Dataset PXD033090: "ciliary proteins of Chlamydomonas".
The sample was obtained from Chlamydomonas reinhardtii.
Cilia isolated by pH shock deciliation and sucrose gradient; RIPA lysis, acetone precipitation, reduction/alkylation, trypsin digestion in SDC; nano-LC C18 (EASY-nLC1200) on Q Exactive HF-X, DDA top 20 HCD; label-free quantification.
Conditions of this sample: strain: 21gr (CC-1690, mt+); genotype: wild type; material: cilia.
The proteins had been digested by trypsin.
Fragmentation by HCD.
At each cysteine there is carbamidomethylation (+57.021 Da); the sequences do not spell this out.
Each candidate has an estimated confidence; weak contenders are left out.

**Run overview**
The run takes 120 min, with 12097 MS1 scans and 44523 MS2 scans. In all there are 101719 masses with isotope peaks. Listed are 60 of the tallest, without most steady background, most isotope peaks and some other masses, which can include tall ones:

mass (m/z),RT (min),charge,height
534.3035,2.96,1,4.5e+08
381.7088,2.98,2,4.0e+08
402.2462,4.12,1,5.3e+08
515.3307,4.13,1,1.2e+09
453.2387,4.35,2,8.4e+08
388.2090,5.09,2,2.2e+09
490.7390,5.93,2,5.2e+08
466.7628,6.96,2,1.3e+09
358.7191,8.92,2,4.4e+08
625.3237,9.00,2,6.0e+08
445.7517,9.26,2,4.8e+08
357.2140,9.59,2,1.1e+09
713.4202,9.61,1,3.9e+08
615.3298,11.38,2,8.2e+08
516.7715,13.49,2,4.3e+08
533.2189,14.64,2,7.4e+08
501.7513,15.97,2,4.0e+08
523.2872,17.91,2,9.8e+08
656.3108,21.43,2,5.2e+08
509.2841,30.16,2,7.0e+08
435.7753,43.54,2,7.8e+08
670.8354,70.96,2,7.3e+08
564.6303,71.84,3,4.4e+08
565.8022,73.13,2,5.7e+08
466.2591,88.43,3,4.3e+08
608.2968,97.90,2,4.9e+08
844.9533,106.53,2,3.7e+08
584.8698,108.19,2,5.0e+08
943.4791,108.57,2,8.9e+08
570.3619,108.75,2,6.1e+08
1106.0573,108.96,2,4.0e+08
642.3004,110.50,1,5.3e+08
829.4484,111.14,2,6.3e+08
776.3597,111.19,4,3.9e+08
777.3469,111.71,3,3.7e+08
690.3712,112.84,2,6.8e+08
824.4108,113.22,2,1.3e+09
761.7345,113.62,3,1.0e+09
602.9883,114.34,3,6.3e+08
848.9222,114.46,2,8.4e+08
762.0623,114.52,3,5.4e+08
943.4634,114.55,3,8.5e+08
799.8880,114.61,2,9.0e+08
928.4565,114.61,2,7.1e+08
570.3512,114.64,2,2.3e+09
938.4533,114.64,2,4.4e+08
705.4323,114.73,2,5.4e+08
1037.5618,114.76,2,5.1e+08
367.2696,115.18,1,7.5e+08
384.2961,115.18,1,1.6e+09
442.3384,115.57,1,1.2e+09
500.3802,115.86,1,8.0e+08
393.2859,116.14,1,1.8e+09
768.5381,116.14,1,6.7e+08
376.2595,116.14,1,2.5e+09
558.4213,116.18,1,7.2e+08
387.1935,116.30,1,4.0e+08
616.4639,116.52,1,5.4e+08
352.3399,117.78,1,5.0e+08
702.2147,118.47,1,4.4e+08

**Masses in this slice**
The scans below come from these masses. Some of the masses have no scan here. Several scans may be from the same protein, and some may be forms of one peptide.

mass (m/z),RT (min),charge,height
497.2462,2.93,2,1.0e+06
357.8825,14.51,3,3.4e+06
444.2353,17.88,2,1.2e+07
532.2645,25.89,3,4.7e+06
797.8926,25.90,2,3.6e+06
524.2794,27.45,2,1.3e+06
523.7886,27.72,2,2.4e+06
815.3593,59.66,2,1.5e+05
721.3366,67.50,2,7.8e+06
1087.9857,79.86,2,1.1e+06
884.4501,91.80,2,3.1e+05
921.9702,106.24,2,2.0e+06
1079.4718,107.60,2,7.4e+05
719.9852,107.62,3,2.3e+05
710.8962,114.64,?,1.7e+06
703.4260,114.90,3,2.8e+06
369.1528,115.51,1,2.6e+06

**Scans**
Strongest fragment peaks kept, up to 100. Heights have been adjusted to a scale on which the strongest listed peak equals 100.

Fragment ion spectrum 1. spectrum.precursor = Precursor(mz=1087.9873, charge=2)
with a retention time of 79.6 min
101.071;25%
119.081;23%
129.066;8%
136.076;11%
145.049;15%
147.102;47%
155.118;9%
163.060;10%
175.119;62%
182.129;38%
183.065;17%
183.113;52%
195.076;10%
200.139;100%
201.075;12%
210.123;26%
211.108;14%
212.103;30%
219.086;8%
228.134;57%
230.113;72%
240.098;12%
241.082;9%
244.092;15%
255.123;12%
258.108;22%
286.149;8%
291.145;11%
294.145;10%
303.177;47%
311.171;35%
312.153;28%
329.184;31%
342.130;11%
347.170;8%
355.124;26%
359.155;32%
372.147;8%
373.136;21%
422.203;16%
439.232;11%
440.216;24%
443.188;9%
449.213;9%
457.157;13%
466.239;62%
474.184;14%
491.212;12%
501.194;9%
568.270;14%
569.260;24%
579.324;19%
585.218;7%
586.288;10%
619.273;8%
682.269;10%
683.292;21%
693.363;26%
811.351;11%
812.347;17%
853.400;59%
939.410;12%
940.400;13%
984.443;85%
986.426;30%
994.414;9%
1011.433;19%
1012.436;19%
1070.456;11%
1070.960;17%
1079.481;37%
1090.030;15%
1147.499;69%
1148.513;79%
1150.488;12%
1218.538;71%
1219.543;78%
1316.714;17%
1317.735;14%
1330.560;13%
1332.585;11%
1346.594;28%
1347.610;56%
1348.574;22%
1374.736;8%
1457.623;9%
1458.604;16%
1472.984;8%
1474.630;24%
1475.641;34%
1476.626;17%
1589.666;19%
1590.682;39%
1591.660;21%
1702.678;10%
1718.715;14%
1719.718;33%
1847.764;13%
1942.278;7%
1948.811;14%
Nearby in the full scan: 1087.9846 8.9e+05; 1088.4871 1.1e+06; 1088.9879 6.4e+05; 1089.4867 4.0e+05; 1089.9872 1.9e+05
Peak assignments: 101.071: a_1; 136.076: imm. Y; 175.119: y_1; 200.139: a_2; 210.123: b_2-H2O; 211.108: b_2-NH3; 212.103: int(TQ-H2O); 228.134: b_2; 230.113: int(TQ); 240.098: int(QE-H2O); 244.092: int(DQ); 258.108: int(QE); 286.149: y_2-NH3; 303.177: y_2; 311.171: b_3-H2O; 312.153: b_3-NH3; 329.184: b_3; 355.124: int(QED-H2O); 359.155: int(TQE); 373.136: int(QED); 439.232: b_4-H2O; 440.216: b_4-NH3; 443.188: int(DQQA); 449.213: y_3-NH3; 466.239: y_3; 474.184: int(TQED); 501.194: int(QEDQ); 568.270: b_5-H2O; 569.260: b_5-NH3; 579.324: y_4; 586.288: b_5; 683.292: b_6-H2O; 693.363: y_5; 811.351: b_7-H2O; 812.347: b_7-NH3; 853.400: y_6; 939.410: b_8-H2O; 940.400: b_8-NH3; 984.443: y_7; 1011.433: b_9-NH3; 1012.436: b_9-NH3 iso1; 1079.481: parent-NH3++; 1147.499: y_8; 1218.538: y_9; 1219.543: y_9 iso1; 1346.594: y_10; 1457.623: y_11-NH3; 1474.630: y_11; 1475.641: y_11 iso1; 1589.666: y_12; 1718.715: y_13
Best hit: QVTQEDQQAYMCNLYQR - very strong, 99%
From: Uncharacterized protein (CHLRE_10g450450v5, A0A2K3DB52)

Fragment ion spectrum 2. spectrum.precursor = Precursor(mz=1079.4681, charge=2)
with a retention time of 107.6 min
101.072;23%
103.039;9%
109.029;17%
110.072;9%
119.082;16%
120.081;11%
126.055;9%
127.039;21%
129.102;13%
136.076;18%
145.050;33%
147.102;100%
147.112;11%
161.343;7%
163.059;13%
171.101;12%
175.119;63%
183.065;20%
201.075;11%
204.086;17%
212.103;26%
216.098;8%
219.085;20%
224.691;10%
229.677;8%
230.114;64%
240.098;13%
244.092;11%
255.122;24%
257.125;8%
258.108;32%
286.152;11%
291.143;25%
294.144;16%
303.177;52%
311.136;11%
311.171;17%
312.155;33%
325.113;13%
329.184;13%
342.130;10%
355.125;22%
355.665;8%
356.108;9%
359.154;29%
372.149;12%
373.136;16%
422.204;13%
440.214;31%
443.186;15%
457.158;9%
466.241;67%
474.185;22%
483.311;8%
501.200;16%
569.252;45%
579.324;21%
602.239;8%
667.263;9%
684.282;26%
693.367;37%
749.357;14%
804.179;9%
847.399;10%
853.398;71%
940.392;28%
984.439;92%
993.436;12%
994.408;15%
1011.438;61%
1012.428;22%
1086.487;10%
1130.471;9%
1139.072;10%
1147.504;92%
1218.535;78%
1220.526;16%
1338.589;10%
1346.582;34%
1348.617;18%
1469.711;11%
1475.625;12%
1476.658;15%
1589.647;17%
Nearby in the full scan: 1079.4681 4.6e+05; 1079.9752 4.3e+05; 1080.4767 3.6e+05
Relative to scan 1, this peptide measures about 17.04 Da lighter. Recurring here: scan 1's y_2, y_3, y_4, y_5, y_6, y_7, y_8 and y_9. Shifted by that mass: scan 1's b_3 to 312.155, b_5 to 569.252.
Peak assignments: 101.072: imm. Q; 136.076: imm. Y; 175.119: y_1; 212.103: int(TQ-H2O); 216.098: int(DQ-CO); 230.114: int(TQ); 240.098: int(QE-H2O); 244.092: int(DQ); 257.125: int(QQ); 258.108: int(QE); 286.152: y_2-NH3; 294.144: b_3-H2O; 303.177: y_2; 311.171: int(VTQ-H2O); 312.155: b_3; 329.184: int(VTQ); 355.125: int(QED-H2O); 359.154: int(TQE); 372.149: int(DQQ); 373.136: int(QED); 422.204: b_4-H2O; 440.214: b_4; 443.186: int(DQQA); 466.241: y_3; 474.185: int(TQED); 569.252: b_5; 579.324: y_4; 667.263: b_6-NH3; 684.282: b_6; 693.367: y_5; 853.398: y_6; 940.392: b_8; 984.439: y_7; 994.408: b_9-NH3; 1011.438: b_9; 1130.471: y_8-NH3; 1147.504: y_8; 1218.535: y_9
Best hit: [Gln->pyro-Glu]-QVTQEDQQAYMCNLYQR - very strong, 99%
From: Uncharacterized protein (CHLRE_10g450450v5, A0A2K3DB52)

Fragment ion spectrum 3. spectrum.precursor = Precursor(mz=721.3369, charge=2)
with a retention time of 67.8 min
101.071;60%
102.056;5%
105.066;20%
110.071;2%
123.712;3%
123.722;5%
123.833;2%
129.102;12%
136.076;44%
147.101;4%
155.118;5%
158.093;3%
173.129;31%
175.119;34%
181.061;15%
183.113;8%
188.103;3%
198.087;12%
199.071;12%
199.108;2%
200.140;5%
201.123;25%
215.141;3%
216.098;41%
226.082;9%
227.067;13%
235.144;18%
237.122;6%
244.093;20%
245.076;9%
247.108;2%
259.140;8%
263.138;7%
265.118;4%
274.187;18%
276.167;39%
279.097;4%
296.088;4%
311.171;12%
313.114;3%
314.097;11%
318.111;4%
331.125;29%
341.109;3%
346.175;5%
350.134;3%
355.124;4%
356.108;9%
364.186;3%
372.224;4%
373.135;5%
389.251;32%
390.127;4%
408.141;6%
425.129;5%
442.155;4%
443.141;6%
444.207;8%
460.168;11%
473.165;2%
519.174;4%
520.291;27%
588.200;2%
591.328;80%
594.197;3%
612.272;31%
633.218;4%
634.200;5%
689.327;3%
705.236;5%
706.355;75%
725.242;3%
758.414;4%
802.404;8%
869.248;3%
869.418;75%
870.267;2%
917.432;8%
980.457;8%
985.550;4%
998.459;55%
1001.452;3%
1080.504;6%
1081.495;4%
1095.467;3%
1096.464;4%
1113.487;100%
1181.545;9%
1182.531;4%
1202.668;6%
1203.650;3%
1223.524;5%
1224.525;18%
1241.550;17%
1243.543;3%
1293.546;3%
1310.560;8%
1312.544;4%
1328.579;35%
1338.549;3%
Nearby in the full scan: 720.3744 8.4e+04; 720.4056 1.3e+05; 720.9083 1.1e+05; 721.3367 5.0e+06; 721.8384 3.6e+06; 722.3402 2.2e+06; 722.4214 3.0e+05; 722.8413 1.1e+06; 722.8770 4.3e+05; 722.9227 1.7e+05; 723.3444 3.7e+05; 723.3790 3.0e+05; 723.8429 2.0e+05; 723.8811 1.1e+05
Peak assignments: 101.071: imm. Q; 102.056: imm. E; 136.076: imm. Y; 158.093: y_1-NH3; 173.129: a_2; 175.119: y_1; 183.113: b_2-H2O; 188.103: int(SQ-CO); 198.087: int(SQ-H2O); 201.123: b_2; 215.141: int(IT); 216.098: int(SQ); 227.067: int(DE-H2O); 244.093: int(QD); 245.076: int(DE); 259.140: y_2-NH3; 276.167: y_2; 279.097: int(YD); 311.171: b_3-H2O; 313.114: int(SQD-H2O); 318.111: int(DAM); 331.125: int(SQD); 350.134: int(YDA); 355.124: int(QDE-H2O); 372.224: y_3-NH3; 373.135: int(QDE); 389.251: y_3; 390.127: int(DEY-H2O); 408.141: int(DEY); 444.207: b_4; 460.168: int(SQDE); 520.291: y_4; 591.328: y_5; 612.272: y_10-H2O++; 689.327: y_6-NH3; 706.355: y_6; 869.418: y_7; 980.457: y_8-H2O; 998.459: y_8; 1096.464: y_9-NH3; 1113.487: y_9; 1224.525: y_10-NH3; 1241.550: y_10; 1310.560: y_11-H2O; 1328.579: y_11
Best hit: ISQDEYDAMITR - very strong, 99%
From: Uncharacterized protein (CHLRE_10g450450v5, A0A2K3DB52)

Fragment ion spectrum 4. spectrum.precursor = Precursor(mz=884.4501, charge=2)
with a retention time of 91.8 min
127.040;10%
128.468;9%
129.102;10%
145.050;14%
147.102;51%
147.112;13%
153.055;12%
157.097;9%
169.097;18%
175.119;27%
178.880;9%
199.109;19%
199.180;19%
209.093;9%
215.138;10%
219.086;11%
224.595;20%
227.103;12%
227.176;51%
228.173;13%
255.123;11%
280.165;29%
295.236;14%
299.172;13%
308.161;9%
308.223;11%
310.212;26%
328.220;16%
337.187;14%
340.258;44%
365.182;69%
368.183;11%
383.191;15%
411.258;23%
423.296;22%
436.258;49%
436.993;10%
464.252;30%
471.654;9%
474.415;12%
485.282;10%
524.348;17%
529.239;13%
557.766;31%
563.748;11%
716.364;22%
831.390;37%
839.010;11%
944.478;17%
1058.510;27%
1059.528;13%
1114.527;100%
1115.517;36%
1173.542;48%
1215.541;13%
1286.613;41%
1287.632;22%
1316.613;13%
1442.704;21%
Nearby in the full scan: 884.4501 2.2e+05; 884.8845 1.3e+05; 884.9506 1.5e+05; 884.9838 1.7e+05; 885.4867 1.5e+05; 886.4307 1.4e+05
Peak assignments: 175.119: y_1; 199.109: a_2; 209.093: b_2-H2O; 227.103: b_2; 308.161: b_3-H2O; 365.182: b_4-H2O; 383.191: b_4; 464.252: b_5-H2O; 485.282: y_4; 716.364: y_7; 831.390: y_8; 944.478: y_9; 1058.510: y_10; 1173.542: y_11; 1286.613: y_12; 1442.704: y_14
Best hit: EPVGVIDNIDGSSPNVR - very strong, 99%
From: Calcium/calmodulin-dependent protein kinase II association-domain domain-containing protein (CHLRE_16g661850v5, A0A2K3CTK5)

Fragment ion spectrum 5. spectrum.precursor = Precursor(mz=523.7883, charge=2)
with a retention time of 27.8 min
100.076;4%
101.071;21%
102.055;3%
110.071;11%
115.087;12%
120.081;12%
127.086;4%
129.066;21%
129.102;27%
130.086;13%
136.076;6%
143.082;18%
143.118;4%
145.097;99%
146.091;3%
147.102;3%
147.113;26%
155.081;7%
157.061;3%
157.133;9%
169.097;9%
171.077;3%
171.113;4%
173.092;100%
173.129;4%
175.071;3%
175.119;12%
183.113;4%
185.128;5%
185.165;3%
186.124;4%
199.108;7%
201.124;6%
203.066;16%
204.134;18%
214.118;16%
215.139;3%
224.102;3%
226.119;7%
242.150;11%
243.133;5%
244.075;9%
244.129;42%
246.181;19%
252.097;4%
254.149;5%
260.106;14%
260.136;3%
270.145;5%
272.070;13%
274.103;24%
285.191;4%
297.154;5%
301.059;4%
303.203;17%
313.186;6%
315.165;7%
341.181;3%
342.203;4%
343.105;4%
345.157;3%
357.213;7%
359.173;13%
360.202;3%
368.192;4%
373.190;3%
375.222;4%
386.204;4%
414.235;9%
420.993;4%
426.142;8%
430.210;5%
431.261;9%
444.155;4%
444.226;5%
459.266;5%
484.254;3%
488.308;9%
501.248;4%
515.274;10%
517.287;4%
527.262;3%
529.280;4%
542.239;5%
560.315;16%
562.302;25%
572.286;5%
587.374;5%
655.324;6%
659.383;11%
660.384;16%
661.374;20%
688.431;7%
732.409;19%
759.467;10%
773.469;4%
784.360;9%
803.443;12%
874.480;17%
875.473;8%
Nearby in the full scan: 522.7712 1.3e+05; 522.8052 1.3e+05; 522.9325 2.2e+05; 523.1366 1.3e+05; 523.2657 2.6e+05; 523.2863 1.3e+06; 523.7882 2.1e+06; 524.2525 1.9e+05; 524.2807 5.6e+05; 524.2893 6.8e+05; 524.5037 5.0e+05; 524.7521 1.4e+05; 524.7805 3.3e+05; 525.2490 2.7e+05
Peak assignments: 101.071: imm. Q; 115.087: int(AA-CO); 129.102: y_1-H2O; 130.086: y_1-NH3; 143.082: int(AA); 143.118: int(AV-CO); 145.097: a_2; 147.113: y_1; 155.081: b_2-H2O; 171.113: int(AV); 173.092: b_2; 186.124: y_2-H2O; 204.134: y_2; 214.118: int(AAA); 226.119: b_3-H2O; 242.150: int(AAV); 244.129: b_3; 260.106: int(MQ); 285.191: y_3-H2O; 297.154: b_4-H2O; 303.203: y_3; 313.186: int(AAAV); 315.165: b_4; 359.173: int(VMQ); 368.192: b_5-H2O; 373.190: int(AAVM); 386.204: b_5; 414.235: y_4-NH3; 430.210: int(AVMQ); 431.261: y_4; 515.274: parent-NH3++; 562.302: y_5; 661.374: y_6; 732.409: y_7; 803.443: y_8; 874.480: y_9
Best hit: TAAAAVMQVGK - very strong, 99%
From: Pherophorin domain-containing protein (CHLRE_02g142650v5, A0A2K3E425)

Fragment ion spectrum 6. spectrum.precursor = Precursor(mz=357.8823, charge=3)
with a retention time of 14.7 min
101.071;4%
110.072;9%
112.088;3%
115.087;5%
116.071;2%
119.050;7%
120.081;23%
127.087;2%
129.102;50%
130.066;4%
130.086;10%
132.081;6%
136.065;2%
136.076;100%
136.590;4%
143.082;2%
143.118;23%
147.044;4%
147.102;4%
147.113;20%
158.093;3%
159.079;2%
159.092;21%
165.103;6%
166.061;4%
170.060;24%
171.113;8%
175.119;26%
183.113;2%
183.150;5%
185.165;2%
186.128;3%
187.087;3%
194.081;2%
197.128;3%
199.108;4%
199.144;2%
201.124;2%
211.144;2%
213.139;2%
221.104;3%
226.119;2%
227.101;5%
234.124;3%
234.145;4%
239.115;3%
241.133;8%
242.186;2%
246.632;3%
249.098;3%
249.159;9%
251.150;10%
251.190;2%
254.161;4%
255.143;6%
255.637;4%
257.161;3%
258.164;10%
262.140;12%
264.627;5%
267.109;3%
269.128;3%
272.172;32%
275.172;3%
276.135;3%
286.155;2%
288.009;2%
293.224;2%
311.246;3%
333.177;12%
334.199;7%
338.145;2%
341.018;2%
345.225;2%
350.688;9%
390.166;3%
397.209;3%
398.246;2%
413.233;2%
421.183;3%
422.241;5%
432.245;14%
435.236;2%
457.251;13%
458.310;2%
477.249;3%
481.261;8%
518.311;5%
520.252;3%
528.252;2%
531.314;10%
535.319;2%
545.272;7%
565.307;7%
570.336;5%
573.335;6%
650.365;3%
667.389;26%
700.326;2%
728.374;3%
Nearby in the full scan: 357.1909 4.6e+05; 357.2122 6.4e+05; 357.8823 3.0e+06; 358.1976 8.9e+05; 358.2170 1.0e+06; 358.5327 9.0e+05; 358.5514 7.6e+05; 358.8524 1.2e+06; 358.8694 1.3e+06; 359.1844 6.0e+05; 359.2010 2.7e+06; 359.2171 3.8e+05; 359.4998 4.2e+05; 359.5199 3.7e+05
Peak assignments: 101.071: imm. Q; 112.088: imm. R-NH3; 136.076: imm. Y; 136.590: y_2++; 158.093: y_1-NH3; 175.119: y_1; 249.159: a_2; 254.161: y_2-H2O; 255.143: y_2-NH3; 272.172: y_2; 334.199: y_6++; 398.246: y_7++; 457.251: y_4; 570.336: y_5; 650.365: y_6-NH3; 667.389: y_6
Best hit: YLKPLGQPR - very strong, 99%
From: Uncharacterized protein (CHLRE_10g450450v5, A0A2K3DB52)

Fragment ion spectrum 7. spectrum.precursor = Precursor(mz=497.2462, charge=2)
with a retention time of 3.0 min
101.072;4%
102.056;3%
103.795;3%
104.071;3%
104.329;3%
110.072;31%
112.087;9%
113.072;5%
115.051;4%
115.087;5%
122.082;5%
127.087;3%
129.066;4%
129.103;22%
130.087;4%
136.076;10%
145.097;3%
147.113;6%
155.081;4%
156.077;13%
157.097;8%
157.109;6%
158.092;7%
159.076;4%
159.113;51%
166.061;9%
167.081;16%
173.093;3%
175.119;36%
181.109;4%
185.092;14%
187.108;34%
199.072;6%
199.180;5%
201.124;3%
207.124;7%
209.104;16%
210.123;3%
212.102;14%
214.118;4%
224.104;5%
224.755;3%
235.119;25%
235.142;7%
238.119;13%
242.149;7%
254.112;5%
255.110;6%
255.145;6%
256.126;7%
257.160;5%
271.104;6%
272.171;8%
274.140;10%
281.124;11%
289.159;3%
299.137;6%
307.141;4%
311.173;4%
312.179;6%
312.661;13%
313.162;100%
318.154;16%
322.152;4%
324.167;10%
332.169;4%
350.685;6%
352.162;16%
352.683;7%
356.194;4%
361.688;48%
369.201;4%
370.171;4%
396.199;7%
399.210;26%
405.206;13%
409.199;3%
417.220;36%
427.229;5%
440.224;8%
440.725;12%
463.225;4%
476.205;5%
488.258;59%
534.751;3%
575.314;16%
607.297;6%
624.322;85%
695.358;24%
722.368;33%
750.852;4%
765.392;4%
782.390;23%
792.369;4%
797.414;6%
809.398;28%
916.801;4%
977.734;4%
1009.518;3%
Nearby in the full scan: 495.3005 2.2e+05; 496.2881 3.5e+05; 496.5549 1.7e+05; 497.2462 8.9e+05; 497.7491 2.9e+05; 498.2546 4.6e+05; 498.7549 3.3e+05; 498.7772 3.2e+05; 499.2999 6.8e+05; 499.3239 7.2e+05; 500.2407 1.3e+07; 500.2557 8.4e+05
Peak assignments: 101.072: imm. Q; 110.072: imm. H; 112.087: imm. R-NH3; 115.051: b_2; 157.109: y_1-H2O; 158.092: y_1-NH3; 175.119: y_1; 212.102: b_3; 281.124: b_4-H2O; 299.137: b_4; 312.179: y_2; 312.661: y_5++; 352.162: b_5-H2O; 370.171: b_5; 399.210: y_3; 440.224: y_8++; 607.297: y_5-NH3; 624.322: y_5; 695.358: y_6; 782.390: y_7
Best hit: GGPSAPQSHR - very strong, 99%
From: Uncharacterized protein (CHLRE_03g201600v5, A0A2K3DZC0)

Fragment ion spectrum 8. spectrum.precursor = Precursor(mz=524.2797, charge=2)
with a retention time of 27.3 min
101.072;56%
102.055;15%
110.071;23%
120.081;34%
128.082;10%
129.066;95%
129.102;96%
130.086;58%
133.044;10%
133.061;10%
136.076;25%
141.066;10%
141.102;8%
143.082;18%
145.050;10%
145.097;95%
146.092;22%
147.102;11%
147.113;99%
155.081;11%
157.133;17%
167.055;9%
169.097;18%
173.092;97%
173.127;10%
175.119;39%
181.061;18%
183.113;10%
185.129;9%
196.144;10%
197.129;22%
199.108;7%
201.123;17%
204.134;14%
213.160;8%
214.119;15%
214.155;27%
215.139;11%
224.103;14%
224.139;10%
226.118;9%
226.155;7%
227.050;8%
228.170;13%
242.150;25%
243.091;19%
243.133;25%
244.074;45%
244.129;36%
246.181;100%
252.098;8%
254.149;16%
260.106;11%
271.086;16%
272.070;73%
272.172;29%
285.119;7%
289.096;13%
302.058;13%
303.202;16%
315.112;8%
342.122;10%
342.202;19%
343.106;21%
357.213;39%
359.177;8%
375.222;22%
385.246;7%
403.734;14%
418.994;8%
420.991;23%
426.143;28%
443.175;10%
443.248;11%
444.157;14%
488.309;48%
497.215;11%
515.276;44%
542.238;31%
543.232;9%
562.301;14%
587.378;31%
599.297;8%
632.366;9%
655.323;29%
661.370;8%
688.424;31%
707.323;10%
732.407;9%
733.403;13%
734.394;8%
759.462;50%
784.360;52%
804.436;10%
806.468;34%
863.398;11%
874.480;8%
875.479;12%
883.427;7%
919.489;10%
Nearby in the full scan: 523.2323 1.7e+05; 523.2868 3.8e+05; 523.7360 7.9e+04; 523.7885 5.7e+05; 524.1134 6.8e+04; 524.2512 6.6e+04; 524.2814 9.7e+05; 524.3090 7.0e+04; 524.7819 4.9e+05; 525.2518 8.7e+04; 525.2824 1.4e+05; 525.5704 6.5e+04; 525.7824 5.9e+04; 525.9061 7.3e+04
Peak assignments: no ion series assigned
Best hit: no confident match

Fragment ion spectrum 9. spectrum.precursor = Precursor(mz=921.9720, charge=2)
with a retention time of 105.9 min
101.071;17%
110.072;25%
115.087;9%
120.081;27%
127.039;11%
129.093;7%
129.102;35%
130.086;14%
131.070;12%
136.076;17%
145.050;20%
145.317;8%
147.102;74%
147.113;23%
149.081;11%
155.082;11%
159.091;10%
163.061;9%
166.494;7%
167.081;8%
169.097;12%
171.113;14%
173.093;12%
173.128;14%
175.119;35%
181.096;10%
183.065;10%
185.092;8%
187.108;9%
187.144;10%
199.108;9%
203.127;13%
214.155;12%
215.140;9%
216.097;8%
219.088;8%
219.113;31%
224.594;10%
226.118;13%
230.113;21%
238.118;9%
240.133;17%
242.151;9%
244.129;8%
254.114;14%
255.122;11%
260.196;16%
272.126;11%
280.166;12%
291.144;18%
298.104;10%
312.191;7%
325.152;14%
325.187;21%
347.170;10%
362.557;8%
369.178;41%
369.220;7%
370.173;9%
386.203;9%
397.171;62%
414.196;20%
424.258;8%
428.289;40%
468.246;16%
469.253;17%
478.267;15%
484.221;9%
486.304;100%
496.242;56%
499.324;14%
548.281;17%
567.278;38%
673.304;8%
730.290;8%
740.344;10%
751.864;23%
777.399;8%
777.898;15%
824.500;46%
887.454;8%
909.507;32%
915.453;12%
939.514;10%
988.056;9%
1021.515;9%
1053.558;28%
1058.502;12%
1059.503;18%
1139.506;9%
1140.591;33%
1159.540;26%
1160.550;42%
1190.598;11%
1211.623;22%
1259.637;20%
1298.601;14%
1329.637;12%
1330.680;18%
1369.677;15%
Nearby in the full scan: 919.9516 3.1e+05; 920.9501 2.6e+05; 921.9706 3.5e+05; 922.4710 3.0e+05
Peak assignments: 120.081: imm. F; 175.119: y_1; 219.113: b_2; 486.304: y_4; 777.399: y_17++; 777.898: y_17++ iso1; 824.500: y_8; 939.514: y_9; 1053.558: y_11; 1140.591: y_12; 1211.623: y_13
Best hit: FAAPSSAASGGN[Deamidated]GPAIPTIR - strong, 90%
From: Pherophorin domain-containing protein (CHLRE_02g142650v5, A0A2K3E425)

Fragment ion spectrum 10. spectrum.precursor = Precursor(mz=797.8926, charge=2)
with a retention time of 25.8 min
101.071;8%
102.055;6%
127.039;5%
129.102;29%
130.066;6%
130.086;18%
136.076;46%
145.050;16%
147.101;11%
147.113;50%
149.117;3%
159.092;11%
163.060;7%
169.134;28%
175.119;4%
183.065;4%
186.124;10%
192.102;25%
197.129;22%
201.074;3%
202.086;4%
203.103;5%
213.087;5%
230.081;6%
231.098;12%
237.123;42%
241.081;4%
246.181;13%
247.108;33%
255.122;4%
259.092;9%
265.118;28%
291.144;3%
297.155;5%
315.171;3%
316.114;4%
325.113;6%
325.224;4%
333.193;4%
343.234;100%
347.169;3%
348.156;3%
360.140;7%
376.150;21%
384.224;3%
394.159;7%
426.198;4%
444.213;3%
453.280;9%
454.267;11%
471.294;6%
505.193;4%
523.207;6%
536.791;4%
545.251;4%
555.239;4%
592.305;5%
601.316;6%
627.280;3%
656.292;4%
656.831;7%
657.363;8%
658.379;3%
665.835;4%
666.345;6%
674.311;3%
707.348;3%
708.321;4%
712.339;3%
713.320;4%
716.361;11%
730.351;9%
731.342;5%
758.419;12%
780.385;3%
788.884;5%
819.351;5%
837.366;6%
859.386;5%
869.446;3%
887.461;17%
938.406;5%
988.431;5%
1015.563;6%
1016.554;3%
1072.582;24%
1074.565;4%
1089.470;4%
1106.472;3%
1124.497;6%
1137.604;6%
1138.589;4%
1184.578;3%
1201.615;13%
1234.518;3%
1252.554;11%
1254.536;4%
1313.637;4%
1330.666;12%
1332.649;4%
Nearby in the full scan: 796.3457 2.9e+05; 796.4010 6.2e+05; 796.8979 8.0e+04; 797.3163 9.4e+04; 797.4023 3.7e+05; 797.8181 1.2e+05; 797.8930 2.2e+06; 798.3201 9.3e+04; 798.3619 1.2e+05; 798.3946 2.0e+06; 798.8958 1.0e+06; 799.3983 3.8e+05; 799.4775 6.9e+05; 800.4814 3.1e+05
Peak assignments: 101.071: imm. Q; 102.055: imm. E; 129.102: y_1-H2O; 130.086: y_1-NH3; 136.076: imm. Y; 147.113: y_1; 159.092: imm. W; 169.134: int(PV-CO); 186.124: int(GK); 197.129: int(PV); 203.103: int(TE-CO); 213.087: int(TE-H2O); 231.098: int(TE); 237.123: a_2; 241.081: int(EE-H2O); 246.181: y_2; 247.108: b_2-H2O; 259.092: int(EE); 265.118: b_2; 316.114: int(EEG); 325.224: y_3-H2O; 343.234: y_3; 360.140: int(TEE); 376.150: b_3-H2O; 394.159: b_3; 453.280: y_4-H2O; 454.267: y_4-NH3; 471.294: y_4; 505.193: b_4-H2O; 523.207: b_4; 536.791: y_9++; 592.305: y_10-H2O++; 601.316: y_10++; 656.831: y_11-H2O++; 657.363: y_5; 665.835: y_11++; 707.348: y_12-H2O++; 708.321: b_6; 716.361: y_12++; 758.419: y_6; 788.884: parent-H2O++; 819.351: b_7-H2O; 837.366: b_7; 869.446: y_7-H2O; 887.461: y_7; 938.406: b_8; 1015.563: y_8; 1072.582: y_9; 1106.472: b_9-H2O; 1124.497: b_9; 1184.578: y_10-NH3; 1201.615: y_10; 1234.518: b_10-H2O; 1252.554: b_10; 1313.637: y_11-NH3; 1330.666: y_11
Best hit: YTEEGKETWQPVK - very strong, 99%
From: Uncharacterized protein (CHLRE_10g450450v5, A0A2K3DB52)

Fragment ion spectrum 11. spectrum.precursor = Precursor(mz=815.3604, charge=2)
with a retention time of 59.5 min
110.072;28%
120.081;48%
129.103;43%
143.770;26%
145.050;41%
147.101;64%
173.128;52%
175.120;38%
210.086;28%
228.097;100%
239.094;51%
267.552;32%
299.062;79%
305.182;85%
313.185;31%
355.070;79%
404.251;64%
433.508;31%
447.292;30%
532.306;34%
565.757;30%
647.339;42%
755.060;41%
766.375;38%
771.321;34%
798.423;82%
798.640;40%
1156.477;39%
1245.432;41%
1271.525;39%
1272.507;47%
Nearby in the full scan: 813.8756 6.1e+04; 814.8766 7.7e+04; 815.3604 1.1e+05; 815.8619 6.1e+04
Peak assignments: 120.081: imm. F; 129.103: y_1-H2O; 228.097: b_3-H2O; 305.182: y_3; 404.251: y_4; 532.306: y_5; 647.339: y_6; 1156.477: y_10; 1271.525: y_11
Best hit: GTSLDSDCFDQVGTK - strong, 90%
From: Calcium/calmodulin-dependent protein kinase II association-domain domain-containing protein (CHLRE_16g661850v5, A0A2K3CTK5)

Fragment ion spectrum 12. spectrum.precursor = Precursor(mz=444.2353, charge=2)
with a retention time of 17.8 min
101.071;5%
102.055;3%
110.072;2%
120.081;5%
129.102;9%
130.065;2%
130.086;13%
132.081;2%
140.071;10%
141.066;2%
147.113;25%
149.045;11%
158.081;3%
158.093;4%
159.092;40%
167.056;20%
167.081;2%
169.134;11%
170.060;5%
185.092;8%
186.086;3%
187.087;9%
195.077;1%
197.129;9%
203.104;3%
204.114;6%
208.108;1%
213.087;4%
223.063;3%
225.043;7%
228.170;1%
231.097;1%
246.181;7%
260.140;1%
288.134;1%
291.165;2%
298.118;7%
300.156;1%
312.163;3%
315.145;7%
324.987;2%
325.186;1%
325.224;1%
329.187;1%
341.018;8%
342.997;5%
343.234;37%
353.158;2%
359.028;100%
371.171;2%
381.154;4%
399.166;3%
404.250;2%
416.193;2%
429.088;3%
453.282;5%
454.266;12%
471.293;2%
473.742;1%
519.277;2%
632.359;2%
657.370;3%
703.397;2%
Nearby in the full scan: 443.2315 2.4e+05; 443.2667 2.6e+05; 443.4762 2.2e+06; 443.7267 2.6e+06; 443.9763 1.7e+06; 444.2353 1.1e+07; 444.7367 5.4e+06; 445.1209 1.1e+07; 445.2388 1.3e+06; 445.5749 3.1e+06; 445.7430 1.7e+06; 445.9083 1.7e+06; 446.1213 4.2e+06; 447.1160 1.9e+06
Compared with scan 10, this peptide measures about 707.31 Da lighter. Shared peaks include that scan's y_1, y_2, y_3, y_4 and y_5. Moved by the same mass: scan 10's b_8 to 231.097 (b_2 here).
Peak assignments: 101.071: imm. Q; 102.055: a_1; 129.102: y_1-H2O; 130.086: y_1-NH3; 147.113: y_1; 159.092: imm. W; 203.104: a_2; 213.087: b_2-H2O; 228.170: y_2-H2O; 231.097: b_2; 246.181: y_2; 325.186: int(QPV); 325.224: y_3-H2O; 329.187: y_5++; 343.234: y_3; 399.166: b_3-H2O; 416.193: int(TWQ); 453.282: y_4-H2O; 454.266: y_4-NH3; 471.293: y_4; 657.370: y_5
Best hit: ETWQPVK - very strong, 99%
From: Uncharacterized protein (CHLRE_10g450450v5, A0A2K3DB52)

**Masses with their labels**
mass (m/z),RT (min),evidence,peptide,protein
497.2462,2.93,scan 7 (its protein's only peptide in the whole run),GGPSAPQSHR,Uncharacterized protein (A0A2K3DZC0) (rests on one peptide)
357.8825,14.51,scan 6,YLKPLGQPR,Uncharacterized protein (A0A2K3DB52)
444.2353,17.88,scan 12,ETWQPVK,Uncharacterized protein (A0A2K3DB52)
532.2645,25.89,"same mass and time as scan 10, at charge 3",YTEEGKETWQPVK,Uncharacterized protein (A0A2K3DB52)
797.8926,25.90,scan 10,YTEEGKETWQPVK,Uncharacterized protein (A0A2K3DB52)
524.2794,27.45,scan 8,not assigned,-
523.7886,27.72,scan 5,TAAAAVMQVGK,Pherophorin domain-containing protein (A0A2K3E425)
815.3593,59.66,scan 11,GTSLDSDCFDQVGTK,Calcium/calmodulin-dependent protein kinase II association-domain domain-containing protein (A0A2K3CTK5)
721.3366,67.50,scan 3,ISQDEYDAMITR,Uncharacterized protein (A0A2K3DB52)
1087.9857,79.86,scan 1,QVTQEDQQAYMCNLYQR,Uncharacterized protein (A0A2K3DB52)
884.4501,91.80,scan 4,EPVGVIDNIDGSSPNVR,Calcium/calmodulin-dependent protein kinase II association-domain domain-containing protein (A0A2K3CTK5)
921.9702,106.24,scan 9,FAAPSSAASGGN[Deamidated]GPAIPTIR,Pherophorin domain-containing protein (A0A2K3E425)
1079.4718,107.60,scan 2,[Gln->pyro-Glu]-QVTQEDQQAYMCNLYQR,Uncharacterized protein (A0A2K3DB52)
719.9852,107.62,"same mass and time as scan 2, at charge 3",[Gln->pyro-Glu]-QVTQEDQQAYMCNLYQR,Uncharacterized protein (A0A2K3DB52)
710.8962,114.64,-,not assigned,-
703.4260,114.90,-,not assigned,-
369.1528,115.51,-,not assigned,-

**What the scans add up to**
- Scans 1, 2, 3, 6, 10 and 12: 5 peptides of Uncharacterized protein (CHLRE_10g450450v5, A0A2K3DB52). These scans cover residues 436-447, 469-498 and 514-522 of its 524 residues.
- Scans 4 and 11: 2 peptides of Calcium/calmodulin-dependent protein kinase II association-domain domain-containing protein (CHLRE_16g661850v5, A0A2K3CTK5). These scans cover residues 75-89 and 302-318 of its 379 residues.
- Scans 5 and 9: 2 peptides of Pherophorin domain-containing protein (CHLRE_02g142650v5, A0A2K3E425). These scans cover residues 100-110 and 793-812 of its 962 residues.